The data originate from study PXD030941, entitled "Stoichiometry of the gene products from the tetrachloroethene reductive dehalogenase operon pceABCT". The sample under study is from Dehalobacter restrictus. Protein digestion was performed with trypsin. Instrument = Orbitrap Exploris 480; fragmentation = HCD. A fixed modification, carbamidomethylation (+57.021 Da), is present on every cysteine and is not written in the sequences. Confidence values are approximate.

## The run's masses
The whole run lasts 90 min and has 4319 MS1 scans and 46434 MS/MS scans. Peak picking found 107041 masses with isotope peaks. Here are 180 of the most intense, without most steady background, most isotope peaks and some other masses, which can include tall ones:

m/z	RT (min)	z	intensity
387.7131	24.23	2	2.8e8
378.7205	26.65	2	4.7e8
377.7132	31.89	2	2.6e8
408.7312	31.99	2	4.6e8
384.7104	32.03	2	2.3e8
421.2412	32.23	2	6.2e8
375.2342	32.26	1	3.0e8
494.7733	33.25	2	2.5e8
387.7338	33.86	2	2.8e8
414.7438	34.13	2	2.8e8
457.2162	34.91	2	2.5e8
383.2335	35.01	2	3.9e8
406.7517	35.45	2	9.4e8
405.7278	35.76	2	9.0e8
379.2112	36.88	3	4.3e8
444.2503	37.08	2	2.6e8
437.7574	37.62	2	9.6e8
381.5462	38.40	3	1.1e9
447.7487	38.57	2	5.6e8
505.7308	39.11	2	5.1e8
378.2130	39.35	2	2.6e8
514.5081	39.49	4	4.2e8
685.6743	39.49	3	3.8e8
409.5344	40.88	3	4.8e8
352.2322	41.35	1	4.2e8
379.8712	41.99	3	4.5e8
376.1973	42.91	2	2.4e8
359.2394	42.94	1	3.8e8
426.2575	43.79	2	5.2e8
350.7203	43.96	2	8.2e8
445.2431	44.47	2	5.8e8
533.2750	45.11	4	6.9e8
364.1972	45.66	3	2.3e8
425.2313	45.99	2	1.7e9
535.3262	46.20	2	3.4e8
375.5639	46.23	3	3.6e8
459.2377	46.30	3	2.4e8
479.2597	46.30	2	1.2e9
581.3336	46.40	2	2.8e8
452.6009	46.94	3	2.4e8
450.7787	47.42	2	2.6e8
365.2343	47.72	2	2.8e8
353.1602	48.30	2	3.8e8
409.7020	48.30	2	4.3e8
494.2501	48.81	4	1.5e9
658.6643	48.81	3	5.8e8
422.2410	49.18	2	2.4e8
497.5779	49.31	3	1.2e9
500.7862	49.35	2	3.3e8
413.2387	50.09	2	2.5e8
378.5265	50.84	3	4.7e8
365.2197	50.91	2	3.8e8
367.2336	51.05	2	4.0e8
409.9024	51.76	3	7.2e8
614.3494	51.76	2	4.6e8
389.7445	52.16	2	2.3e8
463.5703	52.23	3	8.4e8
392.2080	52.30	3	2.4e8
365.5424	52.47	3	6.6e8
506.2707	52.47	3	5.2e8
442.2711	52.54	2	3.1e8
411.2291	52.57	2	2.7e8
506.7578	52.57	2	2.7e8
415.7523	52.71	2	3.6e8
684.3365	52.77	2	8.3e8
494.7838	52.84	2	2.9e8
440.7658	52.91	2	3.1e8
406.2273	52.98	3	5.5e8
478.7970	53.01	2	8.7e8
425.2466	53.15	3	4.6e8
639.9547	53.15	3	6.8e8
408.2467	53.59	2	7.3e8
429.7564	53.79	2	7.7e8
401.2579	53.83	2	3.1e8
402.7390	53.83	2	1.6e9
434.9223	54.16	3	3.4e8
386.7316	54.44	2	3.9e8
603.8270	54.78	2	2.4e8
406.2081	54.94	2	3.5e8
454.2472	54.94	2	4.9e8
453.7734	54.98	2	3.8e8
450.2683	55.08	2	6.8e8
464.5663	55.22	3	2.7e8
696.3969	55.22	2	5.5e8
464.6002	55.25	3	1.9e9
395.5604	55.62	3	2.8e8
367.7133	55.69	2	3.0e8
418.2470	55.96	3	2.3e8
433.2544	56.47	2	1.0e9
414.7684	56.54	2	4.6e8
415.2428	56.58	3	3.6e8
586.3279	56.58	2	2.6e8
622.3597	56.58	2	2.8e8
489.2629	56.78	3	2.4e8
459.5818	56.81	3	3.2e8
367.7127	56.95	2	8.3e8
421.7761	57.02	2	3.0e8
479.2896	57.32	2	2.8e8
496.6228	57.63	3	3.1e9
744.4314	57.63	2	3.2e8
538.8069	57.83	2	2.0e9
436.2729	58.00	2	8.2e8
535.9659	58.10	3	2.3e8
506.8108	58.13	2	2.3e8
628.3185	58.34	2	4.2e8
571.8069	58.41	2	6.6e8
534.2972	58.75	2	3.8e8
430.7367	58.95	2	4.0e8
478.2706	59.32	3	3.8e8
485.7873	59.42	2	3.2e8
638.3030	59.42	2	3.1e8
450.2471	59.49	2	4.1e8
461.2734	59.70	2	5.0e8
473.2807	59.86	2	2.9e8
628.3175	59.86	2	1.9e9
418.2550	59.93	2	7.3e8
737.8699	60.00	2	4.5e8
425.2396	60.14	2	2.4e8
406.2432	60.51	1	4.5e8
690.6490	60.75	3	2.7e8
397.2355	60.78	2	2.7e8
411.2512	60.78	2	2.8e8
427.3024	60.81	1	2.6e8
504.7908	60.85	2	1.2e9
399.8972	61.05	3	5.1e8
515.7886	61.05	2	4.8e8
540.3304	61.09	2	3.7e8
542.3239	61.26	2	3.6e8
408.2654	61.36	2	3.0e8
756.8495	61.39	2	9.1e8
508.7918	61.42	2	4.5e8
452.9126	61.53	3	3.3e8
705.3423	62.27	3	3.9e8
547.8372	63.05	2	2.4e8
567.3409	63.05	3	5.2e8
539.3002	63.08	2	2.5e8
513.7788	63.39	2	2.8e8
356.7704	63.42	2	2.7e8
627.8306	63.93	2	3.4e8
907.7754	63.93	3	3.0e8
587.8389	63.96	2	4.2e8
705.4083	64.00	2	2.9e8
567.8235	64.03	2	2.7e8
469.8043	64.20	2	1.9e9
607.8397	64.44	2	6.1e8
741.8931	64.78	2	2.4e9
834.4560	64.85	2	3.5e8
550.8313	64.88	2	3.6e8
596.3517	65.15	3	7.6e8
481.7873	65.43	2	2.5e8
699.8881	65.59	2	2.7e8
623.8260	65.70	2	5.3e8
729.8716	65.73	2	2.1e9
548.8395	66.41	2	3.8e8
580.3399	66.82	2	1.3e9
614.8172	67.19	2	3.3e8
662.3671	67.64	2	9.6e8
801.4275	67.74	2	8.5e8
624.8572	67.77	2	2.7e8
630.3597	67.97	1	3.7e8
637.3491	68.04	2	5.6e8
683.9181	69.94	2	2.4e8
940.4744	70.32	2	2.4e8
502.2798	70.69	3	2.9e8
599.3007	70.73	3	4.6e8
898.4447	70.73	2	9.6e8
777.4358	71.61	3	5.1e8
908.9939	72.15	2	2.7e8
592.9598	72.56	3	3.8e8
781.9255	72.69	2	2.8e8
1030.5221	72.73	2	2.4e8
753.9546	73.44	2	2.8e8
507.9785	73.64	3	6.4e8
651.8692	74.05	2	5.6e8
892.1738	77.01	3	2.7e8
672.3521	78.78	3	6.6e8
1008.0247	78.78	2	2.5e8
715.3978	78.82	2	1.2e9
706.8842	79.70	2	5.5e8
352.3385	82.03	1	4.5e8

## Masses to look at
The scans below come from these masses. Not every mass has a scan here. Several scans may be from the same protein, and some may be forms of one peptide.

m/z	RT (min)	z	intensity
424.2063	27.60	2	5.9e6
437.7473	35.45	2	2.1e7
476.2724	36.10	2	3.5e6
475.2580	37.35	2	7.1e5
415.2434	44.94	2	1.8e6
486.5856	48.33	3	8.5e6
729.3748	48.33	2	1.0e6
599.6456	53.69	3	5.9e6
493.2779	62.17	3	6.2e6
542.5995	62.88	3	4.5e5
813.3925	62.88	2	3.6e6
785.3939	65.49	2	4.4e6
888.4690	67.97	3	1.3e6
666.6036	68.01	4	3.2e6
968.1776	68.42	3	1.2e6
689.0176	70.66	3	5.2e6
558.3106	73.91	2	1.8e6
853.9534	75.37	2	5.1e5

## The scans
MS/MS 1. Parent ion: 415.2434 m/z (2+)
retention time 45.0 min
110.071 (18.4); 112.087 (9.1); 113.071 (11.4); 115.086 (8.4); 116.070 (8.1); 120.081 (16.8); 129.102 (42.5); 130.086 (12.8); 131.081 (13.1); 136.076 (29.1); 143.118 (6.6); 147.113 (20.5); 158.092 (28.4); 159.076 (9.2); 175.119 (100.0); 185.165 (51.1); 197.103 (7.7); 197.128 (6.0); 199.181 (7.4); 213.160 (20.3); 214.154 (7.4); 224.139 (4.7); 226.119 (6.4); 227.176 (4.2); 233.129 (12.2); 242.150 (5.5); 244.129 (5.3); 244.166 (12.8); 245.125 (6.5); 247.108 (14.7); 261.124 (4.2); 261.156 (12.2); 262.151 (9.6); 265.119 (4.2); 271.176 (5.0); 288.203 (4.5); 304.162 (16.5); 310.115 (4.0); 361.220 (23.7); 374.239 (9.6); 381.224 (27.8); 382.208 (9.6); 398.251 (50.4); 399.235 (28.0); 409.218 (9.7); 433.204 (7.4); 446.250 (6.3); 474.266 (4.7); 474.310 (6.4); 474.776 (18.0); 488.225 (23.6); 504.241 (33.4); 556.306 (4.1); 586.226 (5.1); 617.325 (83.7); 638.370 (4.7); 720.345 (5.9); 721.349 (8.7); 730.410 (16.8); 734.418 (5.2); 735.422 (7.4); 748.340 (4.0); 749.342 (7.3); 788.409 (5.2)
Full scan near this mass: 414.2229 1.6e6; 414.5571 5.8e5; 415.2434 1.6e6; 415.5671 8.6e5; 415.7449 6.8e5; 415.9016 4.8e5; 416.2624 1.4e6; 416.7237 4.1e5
Rank 1: VLLAEER
Match confidence: very strong
From: Peptide chain release factor 1 (prfA, A0A857DP42)
Marked peaks: {"y1": 175.119, "y2": 304.162, "y3": 433.204, "y4": 504.241, "y5": 617.325, "y6": 730.410, "b2": 213.160, "y1-NH3": 158.092, "a2": 185.165, "Imm-R-NH3": 112.087}

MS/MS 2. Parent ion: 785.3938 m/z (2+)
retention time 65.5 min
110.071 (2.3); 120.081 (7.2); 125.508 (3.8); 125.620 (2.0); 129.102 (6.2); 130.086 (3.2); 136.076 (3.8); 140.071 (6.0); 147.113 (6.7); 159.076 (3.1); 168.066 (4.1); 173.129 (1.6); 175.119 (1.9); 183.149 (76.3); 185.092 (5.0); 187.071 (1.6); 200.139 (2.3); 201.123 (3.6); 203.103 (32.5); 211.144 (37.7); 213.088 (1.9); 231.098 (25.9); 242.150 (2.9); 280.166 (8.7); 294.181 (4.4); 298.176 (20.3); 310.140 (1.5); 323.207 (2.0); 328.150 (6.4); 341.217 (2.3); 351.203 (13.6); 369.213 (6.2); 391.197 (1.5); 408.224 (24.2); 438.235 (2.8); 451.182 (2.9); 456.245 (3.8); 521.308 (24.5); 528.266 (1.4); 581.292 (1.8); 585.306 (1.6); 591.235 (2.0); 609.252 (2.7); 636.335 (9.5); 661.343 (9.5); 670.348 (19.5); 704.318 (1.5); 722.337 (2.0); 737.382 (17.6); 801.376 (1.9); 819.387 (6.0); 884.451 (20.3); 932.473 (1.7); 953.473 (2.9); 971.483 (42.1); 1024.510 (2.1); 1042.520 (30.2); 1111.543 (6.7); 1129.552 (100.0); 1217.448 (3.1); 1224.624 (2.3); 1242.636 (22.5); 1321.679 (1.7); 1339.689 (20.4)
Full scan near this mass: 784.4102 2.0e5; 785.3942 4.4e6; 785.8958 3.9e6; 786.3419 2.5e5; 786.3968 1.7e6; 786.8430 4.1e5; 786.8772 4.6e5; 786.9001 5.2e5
Rank 1: TEPLSASFTDIGGFK
Match confidence: very strong
From: Peptide chain release factor 1 (prfA, A0A857DP42)
Marked peaks: {"y1": 147.113, "y2": 294.181, "y3": 351.203, "y4": 408.224, "y5": 521.308, "y6": 636.335, "y7": 737.382, "y8": 884.451, "y9": 971.483, "y10": 1042.520, "y11": 1129.552, "y12": 1242.636, "y13": 1339.689, "y13 2+": 670.348, "b2": 231.098, "b3": 328.150, "b5": 528.266, "y1-H2O": 129.102, "y1-NH3": 130.086, "y4-NH3": 391.197, "y9-H2O": 953.473, "y10-H2O": 1024.510, "y11-H2O": 1111.543, "y12-H2O": 1224.624, "y13-H2O": 1321.679, "y13-H2O 2+": 661.343, "b2-H2O": 213.088, "b3-H2O": 310.140, "b6-H2O": 581.292, "a2": 203.103, "int SA": 159.076, "int LS-CO": 173.129, "int PL-CO": 183.149, "int LS": 201.123, "int PL": 211.144, "int PLS-H2O": 280.166, "int PLS": 298.176, "int PLSA": 369.213, "int SFTD": 451.182, "int PLSAS": 456.245, "Imm-F": 120.081}

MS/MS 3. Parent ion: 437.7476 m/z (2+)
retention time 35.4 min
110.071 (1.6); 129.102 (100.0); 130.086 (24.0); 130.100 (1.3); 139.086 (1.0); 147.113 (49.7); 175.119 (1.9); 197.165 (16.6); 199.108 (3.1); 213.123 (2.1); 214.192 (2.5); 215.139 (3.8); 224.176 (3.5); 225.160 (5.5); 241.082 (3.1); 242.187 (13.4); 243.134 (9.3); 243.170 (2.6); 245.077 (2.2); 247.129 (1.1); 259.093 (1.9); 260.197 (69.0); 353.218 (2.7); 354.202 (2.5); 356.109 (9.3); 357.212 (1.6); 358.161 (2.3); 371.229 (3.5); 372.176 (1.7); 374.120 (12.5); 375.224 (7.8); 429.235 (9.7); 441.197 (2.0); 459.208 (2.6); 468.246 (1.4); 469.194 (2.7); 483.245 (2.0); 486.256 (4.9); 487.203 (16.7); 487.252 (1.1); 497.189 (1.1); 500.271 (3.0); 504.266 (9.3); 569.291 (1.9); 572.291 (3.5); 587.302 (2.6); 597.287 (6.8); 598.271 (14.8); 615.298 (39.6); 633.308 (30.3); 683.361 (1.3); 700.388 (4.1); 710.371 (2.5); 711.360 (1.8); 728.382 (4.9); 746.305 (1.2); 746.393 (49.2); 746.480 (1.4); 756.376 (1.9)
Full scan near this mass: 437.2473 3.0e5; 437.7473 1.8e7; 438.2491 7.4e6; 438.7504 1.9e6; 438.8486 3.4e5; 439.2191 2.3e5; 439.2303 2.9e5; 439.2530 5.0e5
Rank 1: KLEEDLK
Match confidence: very strong
From: Peptide chain release factor 1 (prfA, A0A857DP42)
Marked peaks: {"y1": 147.113, "y2": 260.197, "y3": 375.224, "y4": 504.266, "y5": 633.308, "y6": 746.393, "b2": 242.187, "b3": 371.229, "b4": 500.271, "b5": 615.298, "b6": 728.382, "y1-H2O": 129.102, "y1-NH3": 130.086, "y2-NH3": 243.170, "y3-H2O": 357.212, "y4-H2O": 486.256, "b2-H2O": 224.176, "b2-NH3": 225.160, "b3-H2O": 353.218, "b3-NH3": 354.202, "b4-NH3": 483.245, "b5-H2O": 597.287, "b5-NH3": 598.271, "b6-H2O": 710.371, "b6-NH3": 711.360, "a2": 214.192, "a5": 587.302, "a6": 700.388, "prec-NH3 2+": 429.235, "int LE-CO": 215.139, "int EE-H2O": 241.082, "int LE": 243.134, "int ED": 245.077, "int EE": 259.093, "int EED-H2O": 356.109, "int EDL": 358.161, "int LEE": 372.176, "int EED": 374.120, "int LEED": 487.203}

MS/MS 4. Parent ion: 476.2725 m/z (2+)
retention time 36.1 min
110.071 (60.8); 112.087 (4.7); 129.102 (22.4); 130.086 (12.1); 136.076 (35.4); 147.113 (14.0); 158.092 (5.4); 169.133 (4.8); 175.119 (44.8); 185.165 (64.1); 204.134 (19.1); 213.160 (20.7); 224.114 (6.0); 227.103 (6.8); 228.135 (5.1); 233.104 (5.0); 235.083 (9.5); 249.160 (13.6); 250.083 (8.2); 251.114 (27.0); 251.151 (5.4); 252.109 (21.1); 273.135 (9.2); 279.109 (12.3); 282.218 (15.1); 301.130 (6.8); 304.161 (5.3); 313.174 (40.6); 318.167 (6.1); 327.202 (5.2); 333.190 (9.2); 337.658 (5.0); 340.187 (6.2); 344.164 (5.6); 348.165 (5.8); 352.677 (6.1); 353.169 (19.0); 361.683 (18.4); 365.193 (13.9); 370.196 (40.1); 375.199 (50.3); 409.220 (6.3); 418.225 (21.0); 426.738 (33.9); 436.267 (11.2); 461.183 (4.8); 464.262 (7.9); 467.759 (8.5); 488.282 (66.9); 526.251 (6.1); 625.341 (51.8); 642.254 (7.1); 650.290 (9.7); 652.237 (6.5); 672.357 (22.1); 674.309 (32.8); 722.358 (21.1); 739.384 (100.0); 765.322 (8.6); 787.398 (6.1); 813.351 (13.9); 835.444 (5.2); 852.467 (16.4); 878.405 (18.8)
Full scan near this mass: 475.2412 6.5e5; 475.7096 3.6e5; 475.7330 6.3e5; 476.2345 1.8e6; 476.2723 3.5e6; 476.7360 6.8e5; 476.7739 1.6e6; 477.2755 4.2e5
Rank 1: VLNHIAER
Match confidence: very strong
From: Uncharacterized protein (GQ588_07925, A0A857DJ90)
Marked peaks: {"y1": 175.119, "y2": 304.161, "y3": 375.199, "y4": 488.282, "y5": 625.341, "y5 2+": 313.174, "y6": 739.384, "y6 2+": 370.196, "y7": 852.467, "y7 2+": 426.738, "b2": 213.160, "b3": 327.202, "b4": 464.262, "y1-NH3": 158.092, "y6-NH3": 722.358, "y6-NH3 2+": 361.683, "y7-NH3": 835.444, "y7-NH3 2+": 418.225, "a2": 185.165, "a4": 436.267, "prec-NH3 2+": 467.759, "int NH-CO": 224.114, "int LN": 228.135, "int HI": 251.151, "int NH": 252.109, "int LNH": 365.193, "Imm-H": 110.071, "Imm-R-NH3": 112.087}

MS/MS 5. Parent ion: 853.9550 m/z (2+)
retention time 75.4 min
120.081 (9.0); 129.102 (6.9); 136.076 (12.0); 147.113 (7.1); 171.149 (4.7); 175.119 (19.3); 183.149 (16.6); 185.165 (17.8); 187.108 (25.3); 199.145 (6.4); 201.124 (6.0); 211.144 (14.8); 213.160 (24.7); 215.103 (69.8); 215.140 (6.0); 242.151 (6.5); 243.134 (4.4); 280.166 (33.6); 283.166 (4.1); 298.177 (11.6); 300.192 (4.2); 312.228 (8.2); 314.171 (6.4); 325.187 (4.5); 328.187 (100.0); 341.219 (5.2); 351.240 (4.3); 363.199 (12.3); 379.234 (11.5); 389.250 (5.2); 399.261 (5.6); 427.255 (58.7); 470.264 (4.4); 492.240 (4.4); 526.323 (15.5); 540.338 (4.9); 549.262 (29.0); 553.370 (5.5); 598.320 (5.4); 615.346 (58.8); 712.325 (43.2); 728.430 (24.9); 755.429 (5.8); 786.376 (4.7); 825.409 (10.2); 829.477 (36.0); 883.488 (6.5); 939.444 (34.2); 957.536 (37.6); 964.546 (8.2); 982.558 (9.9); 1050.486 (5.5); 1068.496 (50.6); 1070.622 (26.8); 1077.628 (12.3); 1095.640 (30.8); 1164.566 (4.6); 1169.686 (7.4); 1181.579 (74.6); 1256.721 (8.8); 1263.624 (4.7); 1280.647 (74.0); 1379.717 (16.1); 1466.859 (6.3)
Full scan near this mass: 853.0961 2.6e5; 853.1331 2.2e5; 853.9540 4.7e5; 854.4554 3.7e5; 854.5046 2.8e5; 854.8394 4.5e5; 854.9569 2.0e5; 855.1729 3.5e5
Rank 1: DVLVVLENIYGETSR
Match confidence: very strong
From: Uncharacterized protein (GQ588_07925, A0A857DJ90)
Marked peaks: {"y1": 175.119, "y3": 363.199, "y4": 492.240, "y5": 549.262, "y6": 712.325, "y7": 825.409, "y8": 939.444, "y9": 1068.496, "y10": 1181.579, "y11": 1280.647, "y12": 1379.717, "b2": 215.103, "b3": 328.187, "b4": 427.255, "b5": 526.323, "y9-H2O": 1050.486, "y11-NH3": 1263.624, "a2": 187.108, "a3": 300.192, "a4": 399.261, "int VV-CO": 171.149, "int VL-CO": 185.165, "int VV": 199.145, "int VL": 213.160, "int LE-CO": 215.140, "int LE": 243.134, "int VLV": 312.228, "int LENI": 470.264, "Imm-Y": 136.076}

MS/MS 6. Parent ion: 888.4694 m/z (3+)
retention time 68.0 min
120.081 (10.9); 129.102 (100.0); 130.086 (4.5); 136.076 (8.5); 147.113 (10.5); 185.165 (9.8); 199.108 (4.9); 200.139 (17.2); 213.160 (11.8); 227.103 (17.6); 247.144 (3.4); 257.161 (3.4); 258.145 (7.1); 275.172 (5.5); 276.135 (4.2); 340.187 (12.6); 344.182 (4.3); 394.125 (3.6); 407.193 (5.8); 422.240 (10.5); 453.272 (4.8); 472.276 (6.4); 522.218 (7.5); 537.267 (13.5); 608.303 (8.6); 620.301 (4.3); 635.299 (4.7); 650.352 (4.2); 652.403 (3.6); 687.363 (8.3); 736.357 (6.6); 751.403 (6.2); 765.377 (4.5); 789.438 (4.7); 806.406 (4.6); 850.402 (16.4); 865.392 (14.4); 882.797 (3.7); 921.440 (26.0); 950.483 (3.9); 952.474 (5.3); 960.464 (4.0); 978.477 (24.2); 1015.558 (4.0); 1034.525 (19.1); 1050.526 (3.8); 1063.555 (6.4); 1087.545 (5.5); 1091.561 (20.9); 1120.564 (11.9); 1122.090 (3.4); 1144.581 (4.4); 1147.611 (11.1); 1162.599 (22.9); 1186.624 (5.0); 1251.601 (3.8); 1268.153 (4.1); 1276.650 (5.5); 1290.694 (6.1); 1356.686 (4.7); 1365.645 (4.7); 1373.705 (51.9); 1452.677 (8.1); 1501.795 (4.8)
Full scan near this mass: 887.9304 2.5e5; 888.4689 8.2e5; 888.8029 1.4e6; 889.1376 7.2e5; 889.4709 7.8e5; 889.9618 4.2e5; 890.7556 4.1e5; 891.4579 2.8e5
Rank 1: KYDDLTELLAKPEIIANQADFQK
Match confidence: very strong
From: Peptide chain release factor 1 (prfA, A0A857DP42)
Marked peaks: {"y1": 147.113, "y2": 275.172, "y3": 422.240, "y4": 537.267, "y5": 608.303, "y7": 850.402, "y8": 921.440, "y9": 1034.525, "y10": 1147.611, "y11": 1276.650, "y12": 1373.705, "y12 2+": 687.363, "y13": 1501.795, "y13 2+": 751.403, "y21 2+": 1186.624, "y22 2+": 1268.153, "b3": 407.193, "b4": 522.218, "b5": 635.299, "b6": 736.357, "b7": 865.392, "b8": 978.477, "b9": 1091.561, "b10": 1162.599, "b11": 1290.694, "y1-H2O": 129.102, "y1-NH3": 130.086, "y2-H2O": 257.161, "y2-NH3": 258.145, "y12-NH3": 1356.686, "b8-H2O": 960.464, "b10-H2O": 1144.581, "a8": 950.483, "prec-NH3 3+": 882.797, "int PE-CO": 199.108, "int AK": 200.139, "int PE": 227.103, "int FQ": 276.135, "int PEI": 340.187, "int LTE": 344.182, "int YDD": 394.125, "int PEII": 453.272, "Imm-F": 120.081, "Imm-Y": 136.076}
Another precursor seems to contribute: VIISGGMGGGAIDIFNEK (2+, m/z 889.46): b2 213.160, y5 650.352, y6 765.377, y11 1120.564, y12 1251.601, y14 1365.645, y15 1452.677

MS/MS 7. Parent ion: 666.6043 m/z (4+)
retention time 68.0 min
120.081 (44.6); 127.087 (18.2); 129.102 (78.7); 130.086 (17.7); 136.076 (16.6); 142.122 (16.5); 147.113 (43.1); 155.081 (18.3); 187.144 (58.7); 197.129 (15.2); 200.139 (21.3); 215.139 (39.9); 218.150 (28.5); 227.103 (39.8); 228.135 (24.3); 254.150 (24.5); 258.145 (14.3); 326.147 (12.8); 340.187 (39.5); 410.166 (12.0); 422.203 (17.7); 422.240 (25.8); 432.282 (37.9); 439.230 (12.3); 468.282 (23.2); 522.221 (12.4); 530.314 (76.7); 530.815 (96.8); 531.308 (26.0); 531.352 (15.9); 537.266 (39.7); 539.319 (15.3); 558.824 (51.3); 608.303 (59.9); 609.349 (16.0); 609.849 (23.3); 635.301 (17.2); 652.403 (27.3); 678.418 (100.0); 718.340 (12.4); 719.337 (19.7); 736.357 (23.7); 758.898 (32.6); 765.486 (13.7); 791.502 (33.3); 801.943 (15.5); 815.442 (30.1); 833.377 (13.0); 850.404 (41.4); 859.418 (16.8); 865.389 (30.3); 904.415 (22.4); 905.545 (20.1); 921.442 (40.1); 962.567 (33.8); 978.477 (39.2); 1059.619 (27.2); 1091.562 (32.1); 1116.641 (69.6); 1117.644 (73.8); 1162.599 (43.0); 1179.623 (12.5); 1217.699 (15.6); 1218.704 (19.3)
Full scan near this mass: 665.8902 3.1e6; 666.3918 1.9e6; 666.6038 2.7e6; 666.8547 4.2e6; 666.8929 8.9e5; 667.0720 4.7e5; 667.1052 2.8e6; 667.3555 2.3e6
Same neutral mass as scan 6, in a different charge state and at about the same time. Shared peaks include scan 6's b9, b10, y1, y3, y4, y5, y7 and y8.
Rank 1: KYDDLTELLAKPEIIANQADFQK
Match confidence: very strong
From: Peptide chain release factor 1 (prfA, A0A857DP42)
Marked peaks: {"y1": 147.113, "y3": 422.240, "y4": 537.266, "y5": 608.303, "y7": 850.404, "y8": 921.442, "b4": 522.221, "b5": 635.301, "b6": 736.357, "b7": 865.389, "b8": 978.477, "b9": 1091.562, "b10": 1162.599, "b13 2+": 758.898, "b14 2+": 815.442, "y1-H2O": 129.102, "y1-NH3": 130.086, "y2-NH3": 258.145, "y7-NH3": 833.377, "y8-NH3": 904.415, "b6-H2O": 718.340, "int PEI": 340.187, "int KPEI": 468.282, "Imm-F": 120.081, "Imm-Y": 136.076}
Another precursor seems to contribute: ITGPGNIFVTLAK (2+, m/z 665.89): b2 215.139, y2 218.150, y4 432.282, y5 531.352, y6 678.418, y7 791.502, y8 905.545, y9 962.567, y10 1059.619, y11 1116.641

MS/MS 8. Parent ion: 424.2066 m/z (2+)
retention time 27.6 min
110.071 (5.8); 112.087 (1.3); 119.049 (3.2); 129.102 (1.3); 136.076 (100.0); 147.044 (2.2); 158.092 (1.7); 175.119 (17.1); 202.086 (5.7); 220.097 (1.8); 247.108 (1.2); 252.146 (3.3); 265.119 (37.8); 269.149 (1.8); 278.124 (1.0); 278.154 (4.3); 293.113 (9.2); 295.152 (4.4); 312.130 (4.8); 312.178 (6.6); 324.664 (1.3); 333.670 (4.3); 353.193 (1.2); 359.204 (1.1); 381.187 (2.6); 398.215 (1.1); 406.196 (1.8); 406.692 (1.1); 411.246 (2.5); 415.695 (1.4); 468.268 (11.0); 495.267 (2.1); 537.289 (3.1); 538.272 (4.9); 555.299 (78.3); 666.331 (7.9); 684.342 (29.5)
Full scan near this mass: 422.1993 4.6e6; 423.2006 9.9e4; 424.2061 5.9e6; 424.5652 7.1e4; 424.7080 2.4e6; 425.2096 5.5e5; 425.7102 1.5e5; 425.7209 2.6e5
Rank 1: YESGVHR
Match confidence: very strong
From: Peptide chain release factor 1 (prfA, A0A857DP42)
Marked peaks: {"y1": 175.119, "y2": 312.178, "y3": 411.246, "y4": 468.268, "y5": 555.299, "y5 2+": 278.154, "y6": 684.342, "b2": 293.113, "y1-NH3": 158.092, "y2-NH3": 295.152, "y5-H2O": 537.289, "y5-NH3": 538.272, "y5-H2O 2+": 269.149, "y6-H2O": 666.331, "y6-H2O 2+": 333.670, "a2": 265.119, "prec-NH3 2+": 415.695, "int SGVH": 381.187, "Imm-H": 110.071, "Imm-R-NH3": 112.087, "Imm-Y": 136.076}

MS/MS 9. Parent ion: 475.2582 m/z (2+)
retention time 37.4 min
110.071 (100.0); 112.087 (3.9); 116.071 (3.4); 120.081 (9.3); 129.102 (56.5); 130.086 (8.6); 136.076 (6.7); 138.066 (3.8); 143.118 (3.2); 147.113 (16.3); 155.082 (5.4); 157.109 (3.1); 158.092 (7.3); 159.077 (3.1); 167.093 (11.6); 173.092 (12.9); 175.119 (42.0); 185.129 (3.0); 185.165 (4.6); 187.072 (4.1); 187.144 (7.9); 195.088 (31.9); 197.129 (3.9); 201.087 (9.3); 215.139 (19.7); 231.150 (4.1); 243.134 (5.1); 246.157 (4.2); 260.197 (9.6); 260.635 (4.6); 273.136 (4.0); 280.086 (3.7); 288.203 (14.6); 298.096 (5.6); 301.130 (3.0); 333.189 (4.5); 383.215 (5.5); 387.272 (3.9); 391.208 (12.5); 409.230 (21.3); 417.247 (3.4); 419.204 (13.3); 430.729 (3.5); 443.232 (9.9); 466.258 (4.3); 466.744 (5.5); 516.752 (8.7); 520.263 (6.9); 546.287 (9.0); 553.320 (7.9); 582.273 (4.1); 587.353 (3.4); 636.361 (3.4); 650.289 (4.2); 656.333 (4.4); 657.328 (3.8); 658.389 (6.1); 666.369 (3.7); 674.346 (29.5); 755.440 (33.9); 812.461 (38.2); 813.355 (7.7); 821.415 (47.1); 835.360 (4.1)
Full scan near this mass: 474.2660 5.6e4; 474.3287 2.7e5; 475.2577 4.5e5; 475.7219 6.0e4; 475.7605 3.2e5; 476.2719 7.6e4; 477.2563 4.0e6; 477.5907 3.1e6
Rank 1: KFQEEIR
Match confidence: very strong
From: DUF512 domain-containing protein (GQ588_09555, A0A857DHN1)
Marked peaks: {"y1": 175.119, "y2": 288.203, "y3": 417.247, "y4": 546.287, "y5": 674.346, "y6": 821.415, "y1-H2O": 157.109, "y1-NH3": 158.092, "y5-H2O": 656.333, "prec-H2O 2+": 466.258, "prec-NH3 2+": 466.744, "Imm-R-NH3": 112.087, "Imm-F": 120.081}

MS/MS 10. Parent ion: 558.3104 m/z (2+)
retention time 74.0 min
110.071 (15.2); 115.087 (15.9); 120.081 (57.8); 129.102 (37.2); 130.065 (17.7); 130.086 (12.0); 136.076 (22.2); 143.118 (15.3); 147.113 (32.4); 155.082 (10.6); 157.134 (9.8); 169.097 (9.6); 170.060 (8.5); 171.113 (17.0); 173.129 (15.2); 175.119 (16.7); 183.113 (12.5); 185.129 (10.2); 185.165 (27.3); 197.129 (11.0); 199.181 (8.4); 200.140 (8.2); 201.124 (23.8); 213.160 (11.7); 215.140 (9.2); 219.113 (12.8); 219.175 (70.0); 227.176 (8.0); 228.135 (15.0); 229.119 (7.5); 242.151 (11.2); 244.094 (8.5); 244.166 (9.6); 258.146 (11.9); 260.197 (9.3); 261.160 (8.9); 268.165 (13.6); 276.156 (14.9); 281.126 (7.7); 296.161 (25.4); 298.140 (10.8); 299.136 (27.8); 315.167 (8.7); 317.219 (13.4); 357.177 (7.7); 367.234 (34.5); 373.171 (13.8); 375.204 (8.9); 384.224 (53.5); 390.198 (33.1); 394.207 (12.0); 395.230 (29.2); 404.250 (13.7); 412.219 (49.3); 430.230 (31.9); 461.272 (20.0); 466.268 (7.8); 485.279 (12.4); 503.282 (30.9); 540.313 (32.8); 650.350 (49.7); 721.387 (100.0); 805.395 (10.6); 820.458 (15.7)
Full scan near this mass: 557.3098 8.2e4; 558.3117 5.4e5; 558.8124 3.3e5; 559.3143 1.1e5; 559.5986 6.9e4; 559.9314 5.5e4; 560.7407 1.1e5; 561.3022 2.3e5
Rank 1: [Gln->pyro-Glu]-QALVAFLNEK
Match confidence: very strong
From: NADH-quinone oxidoreductase subunit C (nuoC, A0A857DHN7)
Marked peaks: {"y1": 147.113, "y2": 276.156, "y3": 390.198, "y4": 503.282, "y5": 650.350, "y6": 721.387, "y7": 820.458, "b3": 296.161, "b4": 395.230, "b5": 466.268, "y1-H2O": 129.102, "y1-NH3": 130.086, "y2-H2O": 258.146, "y3-NH3": 373.171, "a2": 155.082, "a3": 268.165, "a4": 367.234, "int LNE": 357.177, "int FLN": 375.204, "Imm-F": 120.081}

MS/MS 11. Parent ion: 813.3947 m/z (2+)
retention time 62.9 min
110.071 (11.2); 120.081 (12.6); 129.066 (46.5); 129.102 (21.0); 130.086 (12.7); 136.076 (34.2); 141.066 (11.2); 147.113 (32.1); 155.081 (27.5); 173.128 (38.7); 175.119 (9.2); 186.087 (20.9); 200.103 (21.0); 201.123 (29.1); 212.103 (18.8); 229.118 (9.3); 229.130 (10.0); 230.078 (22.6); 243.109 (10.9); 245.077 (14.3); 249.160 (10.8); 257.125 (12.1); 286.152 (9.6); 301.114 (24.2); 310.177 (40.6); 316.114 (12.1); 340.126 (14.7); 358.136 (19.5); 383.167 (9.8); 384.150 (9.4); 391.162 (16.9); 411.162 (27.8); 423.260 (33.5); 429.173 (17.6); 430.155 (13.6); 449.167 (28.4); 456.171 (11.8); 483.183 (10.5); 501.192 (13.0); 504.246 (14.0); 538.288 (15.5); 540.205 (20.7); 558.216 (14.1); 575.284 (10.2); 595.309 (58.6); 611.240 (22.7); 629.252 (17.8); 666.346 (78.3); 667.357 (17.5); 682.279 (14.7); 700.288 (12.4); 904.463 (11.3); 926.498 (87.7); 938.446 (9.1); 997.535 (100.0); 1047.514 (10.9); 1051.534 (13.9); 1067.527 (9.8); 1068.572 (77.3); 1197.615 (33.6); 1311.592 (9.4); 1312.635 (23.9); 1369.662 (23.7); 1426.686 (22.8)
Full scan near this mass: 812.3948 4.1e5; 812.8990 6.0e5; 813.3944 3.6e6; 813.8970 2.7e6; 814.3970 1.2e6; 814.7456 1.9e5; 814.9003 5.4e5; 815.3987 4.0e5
Rank 1: AGAGGDEAALFAGDLYK
Match confidence: very strong
From: Peptide chain release factor 1 (prfA, A0A857DP42)
Marked peaks: {"y1": 147.113, "y2": 310.177, "y3": 423.260, "y4": 538.288, "y5": 595.309, "y6": 666.346, "y8": 926.498, "y9": 997.535, "y10": 1068.572, "y11": 1197.615, "y12": 1312.635, "y13": 1369.662, "y14": 1426.686, "b2": 129.066, "b3": 200.103, "b4": 257.125, "b6": 429.173, "b7": 558.216, "b8": 629.252, "b9": 700.288, "y1-H2O": 129.102, "y1-NH3": 130.086, "b6-H2O": 411.162, "b7-H2O": 540.205, "b8-H2O": 611.240, "b9-H2O": 682.279, "a4": 229.130, "int GAG": 186.087, "int DL-CO": 201.123, "int DL": 229.118, "int GGD": 230.078, "int GAGG": 243.109, "int DE": 245.077, "int AGGD": 301.114, "int DEA": 316.114, "int FAGD": 391.162, "Imm-F": 120.081, "Imm-Y": 136.076}

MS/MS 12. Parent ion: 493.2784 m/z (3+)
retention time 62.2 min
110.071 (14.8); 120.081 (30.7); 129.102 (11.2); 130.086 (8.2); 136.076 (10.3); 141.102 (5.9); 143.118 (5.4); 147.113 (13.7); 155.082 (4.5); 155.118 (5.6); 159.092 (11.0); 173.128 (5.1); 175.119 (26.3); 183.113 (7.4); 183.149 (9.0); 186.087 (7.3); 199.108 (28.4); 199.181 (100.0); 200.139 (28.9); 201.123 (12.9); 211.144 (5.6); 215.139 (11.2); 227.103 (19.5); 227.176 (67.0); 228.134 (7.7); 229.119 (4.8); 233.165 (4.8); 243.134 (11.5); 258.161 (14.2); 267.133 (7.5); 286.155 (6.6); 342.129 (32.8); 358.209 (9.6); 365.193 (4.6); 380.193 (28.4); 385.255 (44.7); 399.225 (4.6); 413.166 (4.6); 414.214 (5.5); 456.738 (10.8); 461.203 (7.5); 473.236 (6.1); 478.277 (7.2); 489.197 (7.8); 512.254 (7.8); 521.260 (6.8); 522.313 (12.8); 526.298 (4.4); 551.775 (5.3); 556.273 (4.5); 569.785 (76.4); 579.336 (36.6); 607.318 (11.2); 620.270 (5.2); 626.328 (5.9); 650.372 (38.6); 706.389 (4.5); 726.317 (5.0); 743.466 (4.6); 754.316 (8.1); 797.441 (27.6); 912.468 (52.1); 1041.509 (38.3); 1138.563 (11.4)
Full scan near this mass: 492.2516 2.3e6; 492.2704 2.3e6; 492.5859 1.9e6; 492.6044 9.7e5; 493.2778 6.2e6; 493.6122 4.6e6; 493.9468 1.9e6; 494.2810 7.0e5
Rank 1: ILLPEDFAGHPLR
Match confidence: very strong
From: NADH-quinone oxidoreductase subunit C (nuoC, A0A857DHN7)
Marked peaks: {"y1": 175.119, "y3": 385.255, "y4": 522.313, "y5": 579.336, "y6": 650.372, "y7": 797.441, "y7 2+": 399.225, "y8": 912.468, "y8 2+": 456.738, "y9": 1041.509, "y9 2+": 521.260, "y10": 1138.563, "y10 2+": 569.785, "y10 3+": 380.193, "y11 2+": 626.328, "b2": 227.176, "y9-H2O 2+": 512.254, "a2": 199.181, "int LP-CO": 183.149, "int PE-CO": 199.108, "int LP": 211.144, "int PE": 227.103, "int PED": 342.129, "int PEDF": 489.197, "Imm-H": 110.071, "Imm-F": 120.081}

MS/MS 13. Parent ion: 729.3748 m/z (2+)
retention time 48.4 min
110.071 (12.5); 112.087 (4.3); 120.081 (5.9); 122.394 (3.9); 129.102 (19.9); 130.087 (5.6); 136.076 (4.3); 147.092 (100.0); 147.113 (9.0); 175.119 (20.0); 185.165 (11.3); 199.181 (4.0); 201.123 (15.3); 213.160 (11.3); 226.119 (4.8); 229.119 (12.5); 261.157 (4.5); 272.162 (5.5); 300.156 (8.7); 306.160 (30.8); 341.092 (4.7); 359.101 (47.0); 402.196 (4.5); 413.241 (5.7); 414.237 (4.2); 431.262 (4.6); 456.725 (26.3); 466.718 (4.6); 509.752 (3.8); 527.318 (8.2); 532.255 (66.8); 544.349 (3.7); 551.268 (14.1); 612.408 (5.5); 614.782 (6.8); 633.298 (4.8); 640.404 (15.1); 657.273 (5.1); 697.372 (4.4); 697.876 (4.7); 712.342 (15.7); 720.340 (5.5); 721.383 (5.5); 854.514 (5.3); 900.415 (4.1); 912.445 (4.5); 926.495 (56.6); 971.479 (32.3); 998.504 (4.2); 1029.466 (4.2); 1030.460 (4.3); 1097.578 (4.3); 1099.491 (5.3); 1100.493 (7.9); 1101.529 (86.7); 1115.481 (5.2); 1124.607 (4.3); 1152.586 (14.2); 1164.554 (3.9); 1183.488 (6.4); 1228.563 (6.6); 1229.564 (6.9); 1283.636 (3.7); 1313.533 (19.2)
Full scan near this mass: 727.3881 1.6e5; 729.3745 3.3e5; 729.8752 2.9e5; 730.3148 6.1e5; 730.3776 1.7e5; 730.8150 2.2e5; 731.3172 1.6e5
Rank 1: VLLAEERDPEMR
Match confidence: strong
From: Peptide chain release factor 1 (prfA, A0A857DP42)
Marked peaks: {"y1": 175.119, "y2": 306.160, "y4": 532.255, "y6 2+": 402.196, "y7 2+": 466.718, "b2": 213.160, "b8": 926.495, "b10": 1152.586, "b11": 1283.636, "y9-NH3": 1115.481, "y10-NH3": 1228.563, "y10-NH3 2+": 614.782, "a2": 185.165, "Imm-R-NH3": 112.087, "y10-NH3 iso1": 1229.564}

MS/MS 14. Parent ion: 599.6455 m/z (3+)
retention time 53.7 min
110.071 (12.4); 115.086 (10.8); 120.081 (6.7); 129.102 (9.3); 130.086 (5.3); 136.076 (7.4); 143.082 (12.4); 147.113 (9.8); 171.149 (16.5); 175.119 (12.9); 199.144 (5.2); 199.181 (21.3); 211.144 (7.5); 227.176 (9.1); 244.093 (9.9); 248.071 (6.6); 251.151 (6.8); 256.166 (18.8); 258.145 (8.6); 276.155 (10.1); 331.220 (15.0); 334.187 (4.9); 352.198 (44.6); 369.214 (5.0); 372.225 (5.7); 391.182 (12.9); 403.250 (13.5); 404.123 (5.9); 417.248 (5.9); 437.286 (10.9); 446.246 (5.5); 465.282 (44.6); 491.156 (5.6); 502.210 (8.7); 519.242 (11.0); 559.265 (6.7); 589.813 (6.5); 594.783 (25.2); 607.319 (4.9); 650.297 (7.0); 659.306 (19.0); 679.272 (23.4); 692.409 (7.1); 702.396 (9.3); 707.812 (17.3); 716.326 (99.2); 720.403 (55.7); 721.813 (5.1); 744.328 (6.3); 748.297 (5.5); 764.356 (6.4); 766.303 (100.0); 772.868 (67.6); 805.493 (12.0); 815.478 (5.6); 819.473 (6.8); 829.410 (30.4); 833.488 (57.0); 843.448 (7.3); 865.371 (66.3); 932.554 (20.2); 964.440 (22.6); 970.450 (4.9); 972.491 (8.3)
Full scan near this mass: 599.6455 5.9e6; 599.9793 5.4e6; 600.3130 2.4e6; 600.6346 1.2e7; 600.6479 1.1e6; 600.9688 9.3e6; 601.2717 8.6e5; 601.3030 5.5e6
Rank 1: ITHLPTGIVVSCQDEK
Match confidence: very strong
From: Peptide chain release factor 1 (prfA, A0A857DP42)
Marked peaks: {"y1": 147.113, "y2": 276.155, "y3": 391.182, "y4": 519.242, "y5": 679.272, "y6": 766.303, "y7": 865.371, "y8": 964.440, "b3": 352.198, "b4": 465.282, "b7": 720.403, "b8": 833.488, "b8 2+": 417.248, "b9": 932.554, "y1-H2O": 129.102, "y1-NH3": 130.086, "y2-H2O": 258.145, "y4-NH3": 502.210, "y6-H2O": 748.297, "y10-NH3 2+": 559.265, "b3-H2O": 334.187, "b7-H2O": 702.396, "b8-H2O": 815.478, "a4": 437.286, "a7": 692.409, "a8": 805.493, "int VV-CO": 171.149, "int VV": 199.144, "int LP": 211.144, "int QD": 244.093, "int SC": 248.071, "int HL": 251.151, "int LPTG": 369.214, "int CQD": 404.123, "int SCQD": 491.156, "Imm-H": 110.071}

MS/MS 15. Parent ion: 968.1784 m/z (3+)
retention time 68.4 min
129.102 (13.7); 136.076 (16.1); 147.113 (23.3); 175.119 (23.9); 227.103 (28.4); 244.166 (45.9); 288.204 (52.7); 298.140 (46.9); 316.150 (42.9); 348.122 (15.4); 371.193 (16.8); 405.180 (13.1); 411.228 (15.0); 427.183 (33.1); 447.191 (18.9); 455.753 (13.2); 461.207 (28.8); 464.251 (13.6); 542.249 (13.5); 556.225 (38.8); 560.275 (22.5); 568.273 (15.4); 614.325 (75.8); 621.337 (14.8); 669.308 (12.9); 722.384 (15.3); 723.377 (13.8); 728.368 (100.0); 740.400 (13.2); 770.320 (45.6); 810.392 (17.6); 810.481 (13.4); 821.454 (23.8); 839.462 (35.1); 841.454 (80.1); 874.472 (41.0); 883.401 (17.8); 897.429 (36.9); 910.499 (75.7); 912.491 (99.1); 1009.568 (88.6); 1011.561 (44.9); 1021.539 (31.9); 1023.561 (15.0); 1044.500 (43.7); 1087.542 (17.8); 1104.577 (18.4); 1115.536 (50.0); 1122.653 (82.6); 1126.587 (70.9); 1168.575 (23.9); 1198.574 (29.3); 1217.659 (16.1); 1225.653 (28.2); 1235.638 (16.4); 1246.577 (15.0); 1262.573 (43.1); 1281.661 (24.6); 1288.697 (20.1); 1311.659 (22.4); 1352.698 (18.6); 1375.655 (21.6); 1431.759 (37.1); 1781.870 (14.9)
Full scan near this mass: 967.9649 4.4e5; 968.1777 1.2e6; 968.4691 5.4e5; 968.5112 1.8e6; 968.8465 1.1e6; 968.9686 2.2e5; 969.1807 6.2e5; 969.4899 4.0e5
Rank 1: IHTSTVTVAVLPEAEEVDVAINPNDIR
Match confidence: very strong
From: Peptide chain release factor 1 (prfA, A0A857DP42)
Marked peaks: {"y1": 175.119, "y2": 288.204, "y5": 614.325, "y6": 728.368, "y7": 841.454, "y8": 912.491, "y9": 1011.561, "y10": 1126.587, "y11": 1225.653, "b7": 740.400, "b8": 839.462, "b9": 910.499, "b9 2+": 455.753, "b10": 1009.568, "b11": 1122.653, "b6-H2O": 621.337, "b7-H2O": 722.384, "b8-H2O": 821.454, "b8-H2O 2+": 411.228, "int PE": 227.103, "int PEA": 298.140, "int PEAE": 427.183, "int PEAEE": 556.225}
Another precursor seems to contribute: VTDMLIM[Oxidation]AFSSGTTGYPK (2+, m/z 967.97): y1 147.113, y2 244.166, b3 316.150, b4 447.191, y4 464.251, b5 560.275, y9 897.429, y10 1044.500, y11 1115.536, y12 1262.573, y13 1375.655

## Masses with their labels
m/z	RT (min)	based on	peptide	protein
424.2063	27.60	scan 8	YESGVHR	prfA
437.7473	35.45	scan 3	KLEEDLK	prfA
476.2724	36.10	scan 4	VLNHIAER	Uncharacterized protein (A0A857DJ90)
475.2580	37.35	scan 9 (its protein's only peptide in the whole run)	KFQEEIR	DUF512 domain-containing protein (A0A857DHN1) (rests on one peptide)
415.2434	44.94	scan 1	VLLAEER	prfA
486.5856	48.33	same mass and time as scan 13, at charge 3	VLLAEERDPEMR	prfA
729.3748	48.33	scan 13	VLLAEERDPEMR	prfA
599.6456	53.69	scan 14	ITHLPTGIVVSCQDEK	prfA
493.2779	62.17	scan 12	ILLPEDFAGHPLR	nuoC
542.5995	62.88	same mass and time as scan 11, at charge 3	AGAGGDEAALFAGDLYK	prfA
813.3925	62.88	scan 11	AGAGGDEAALFAGDLYK	prfA
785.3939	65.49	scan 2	TEPLSASFTDIGGFK	prfA
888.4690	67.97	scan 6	KYDDLTELLAKPEIIANQADFQK	prfA
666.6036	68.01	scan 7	KYDDLTELLAKPEIIANQADFQK	prfA
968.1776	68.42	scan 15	IHTSTVTVAVLPEAEEVDVAINPNDIR	prfA
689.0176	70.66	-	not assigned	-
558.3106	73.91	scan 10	[Gln->pyro-Glu]-QALVAFLNEK	nuoC
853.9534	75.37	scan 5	DVLVVLENIYGETSR	Uncharacterized protein (A0A857DJ90)

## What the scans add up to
- Scans 1, 2, 3, 6, 7, 8, 11, 13, 14 and 15: 9 peptides of Peptide chain release factor 1 (prfA, A0A857DP42). These scans cover residues 11-33, 63-74, 90-96, 116-132, 145-159, 176-182, 195-221 and 244-259 of its 355 residues.
- Scans 4 and 5: 2 peptides of Uncharacterized protein (GQ588_07925, A0A857DJ90). These scans cover residues 25-39 and 56-63 of its 76 residues.
- Scans 10 and 12: 2 peptides of NADH-quinone oxidoreductase subunit C (nuoC, A0A857DHN7). These scans cover residues 8-17 and 133-145 of its 153 residues.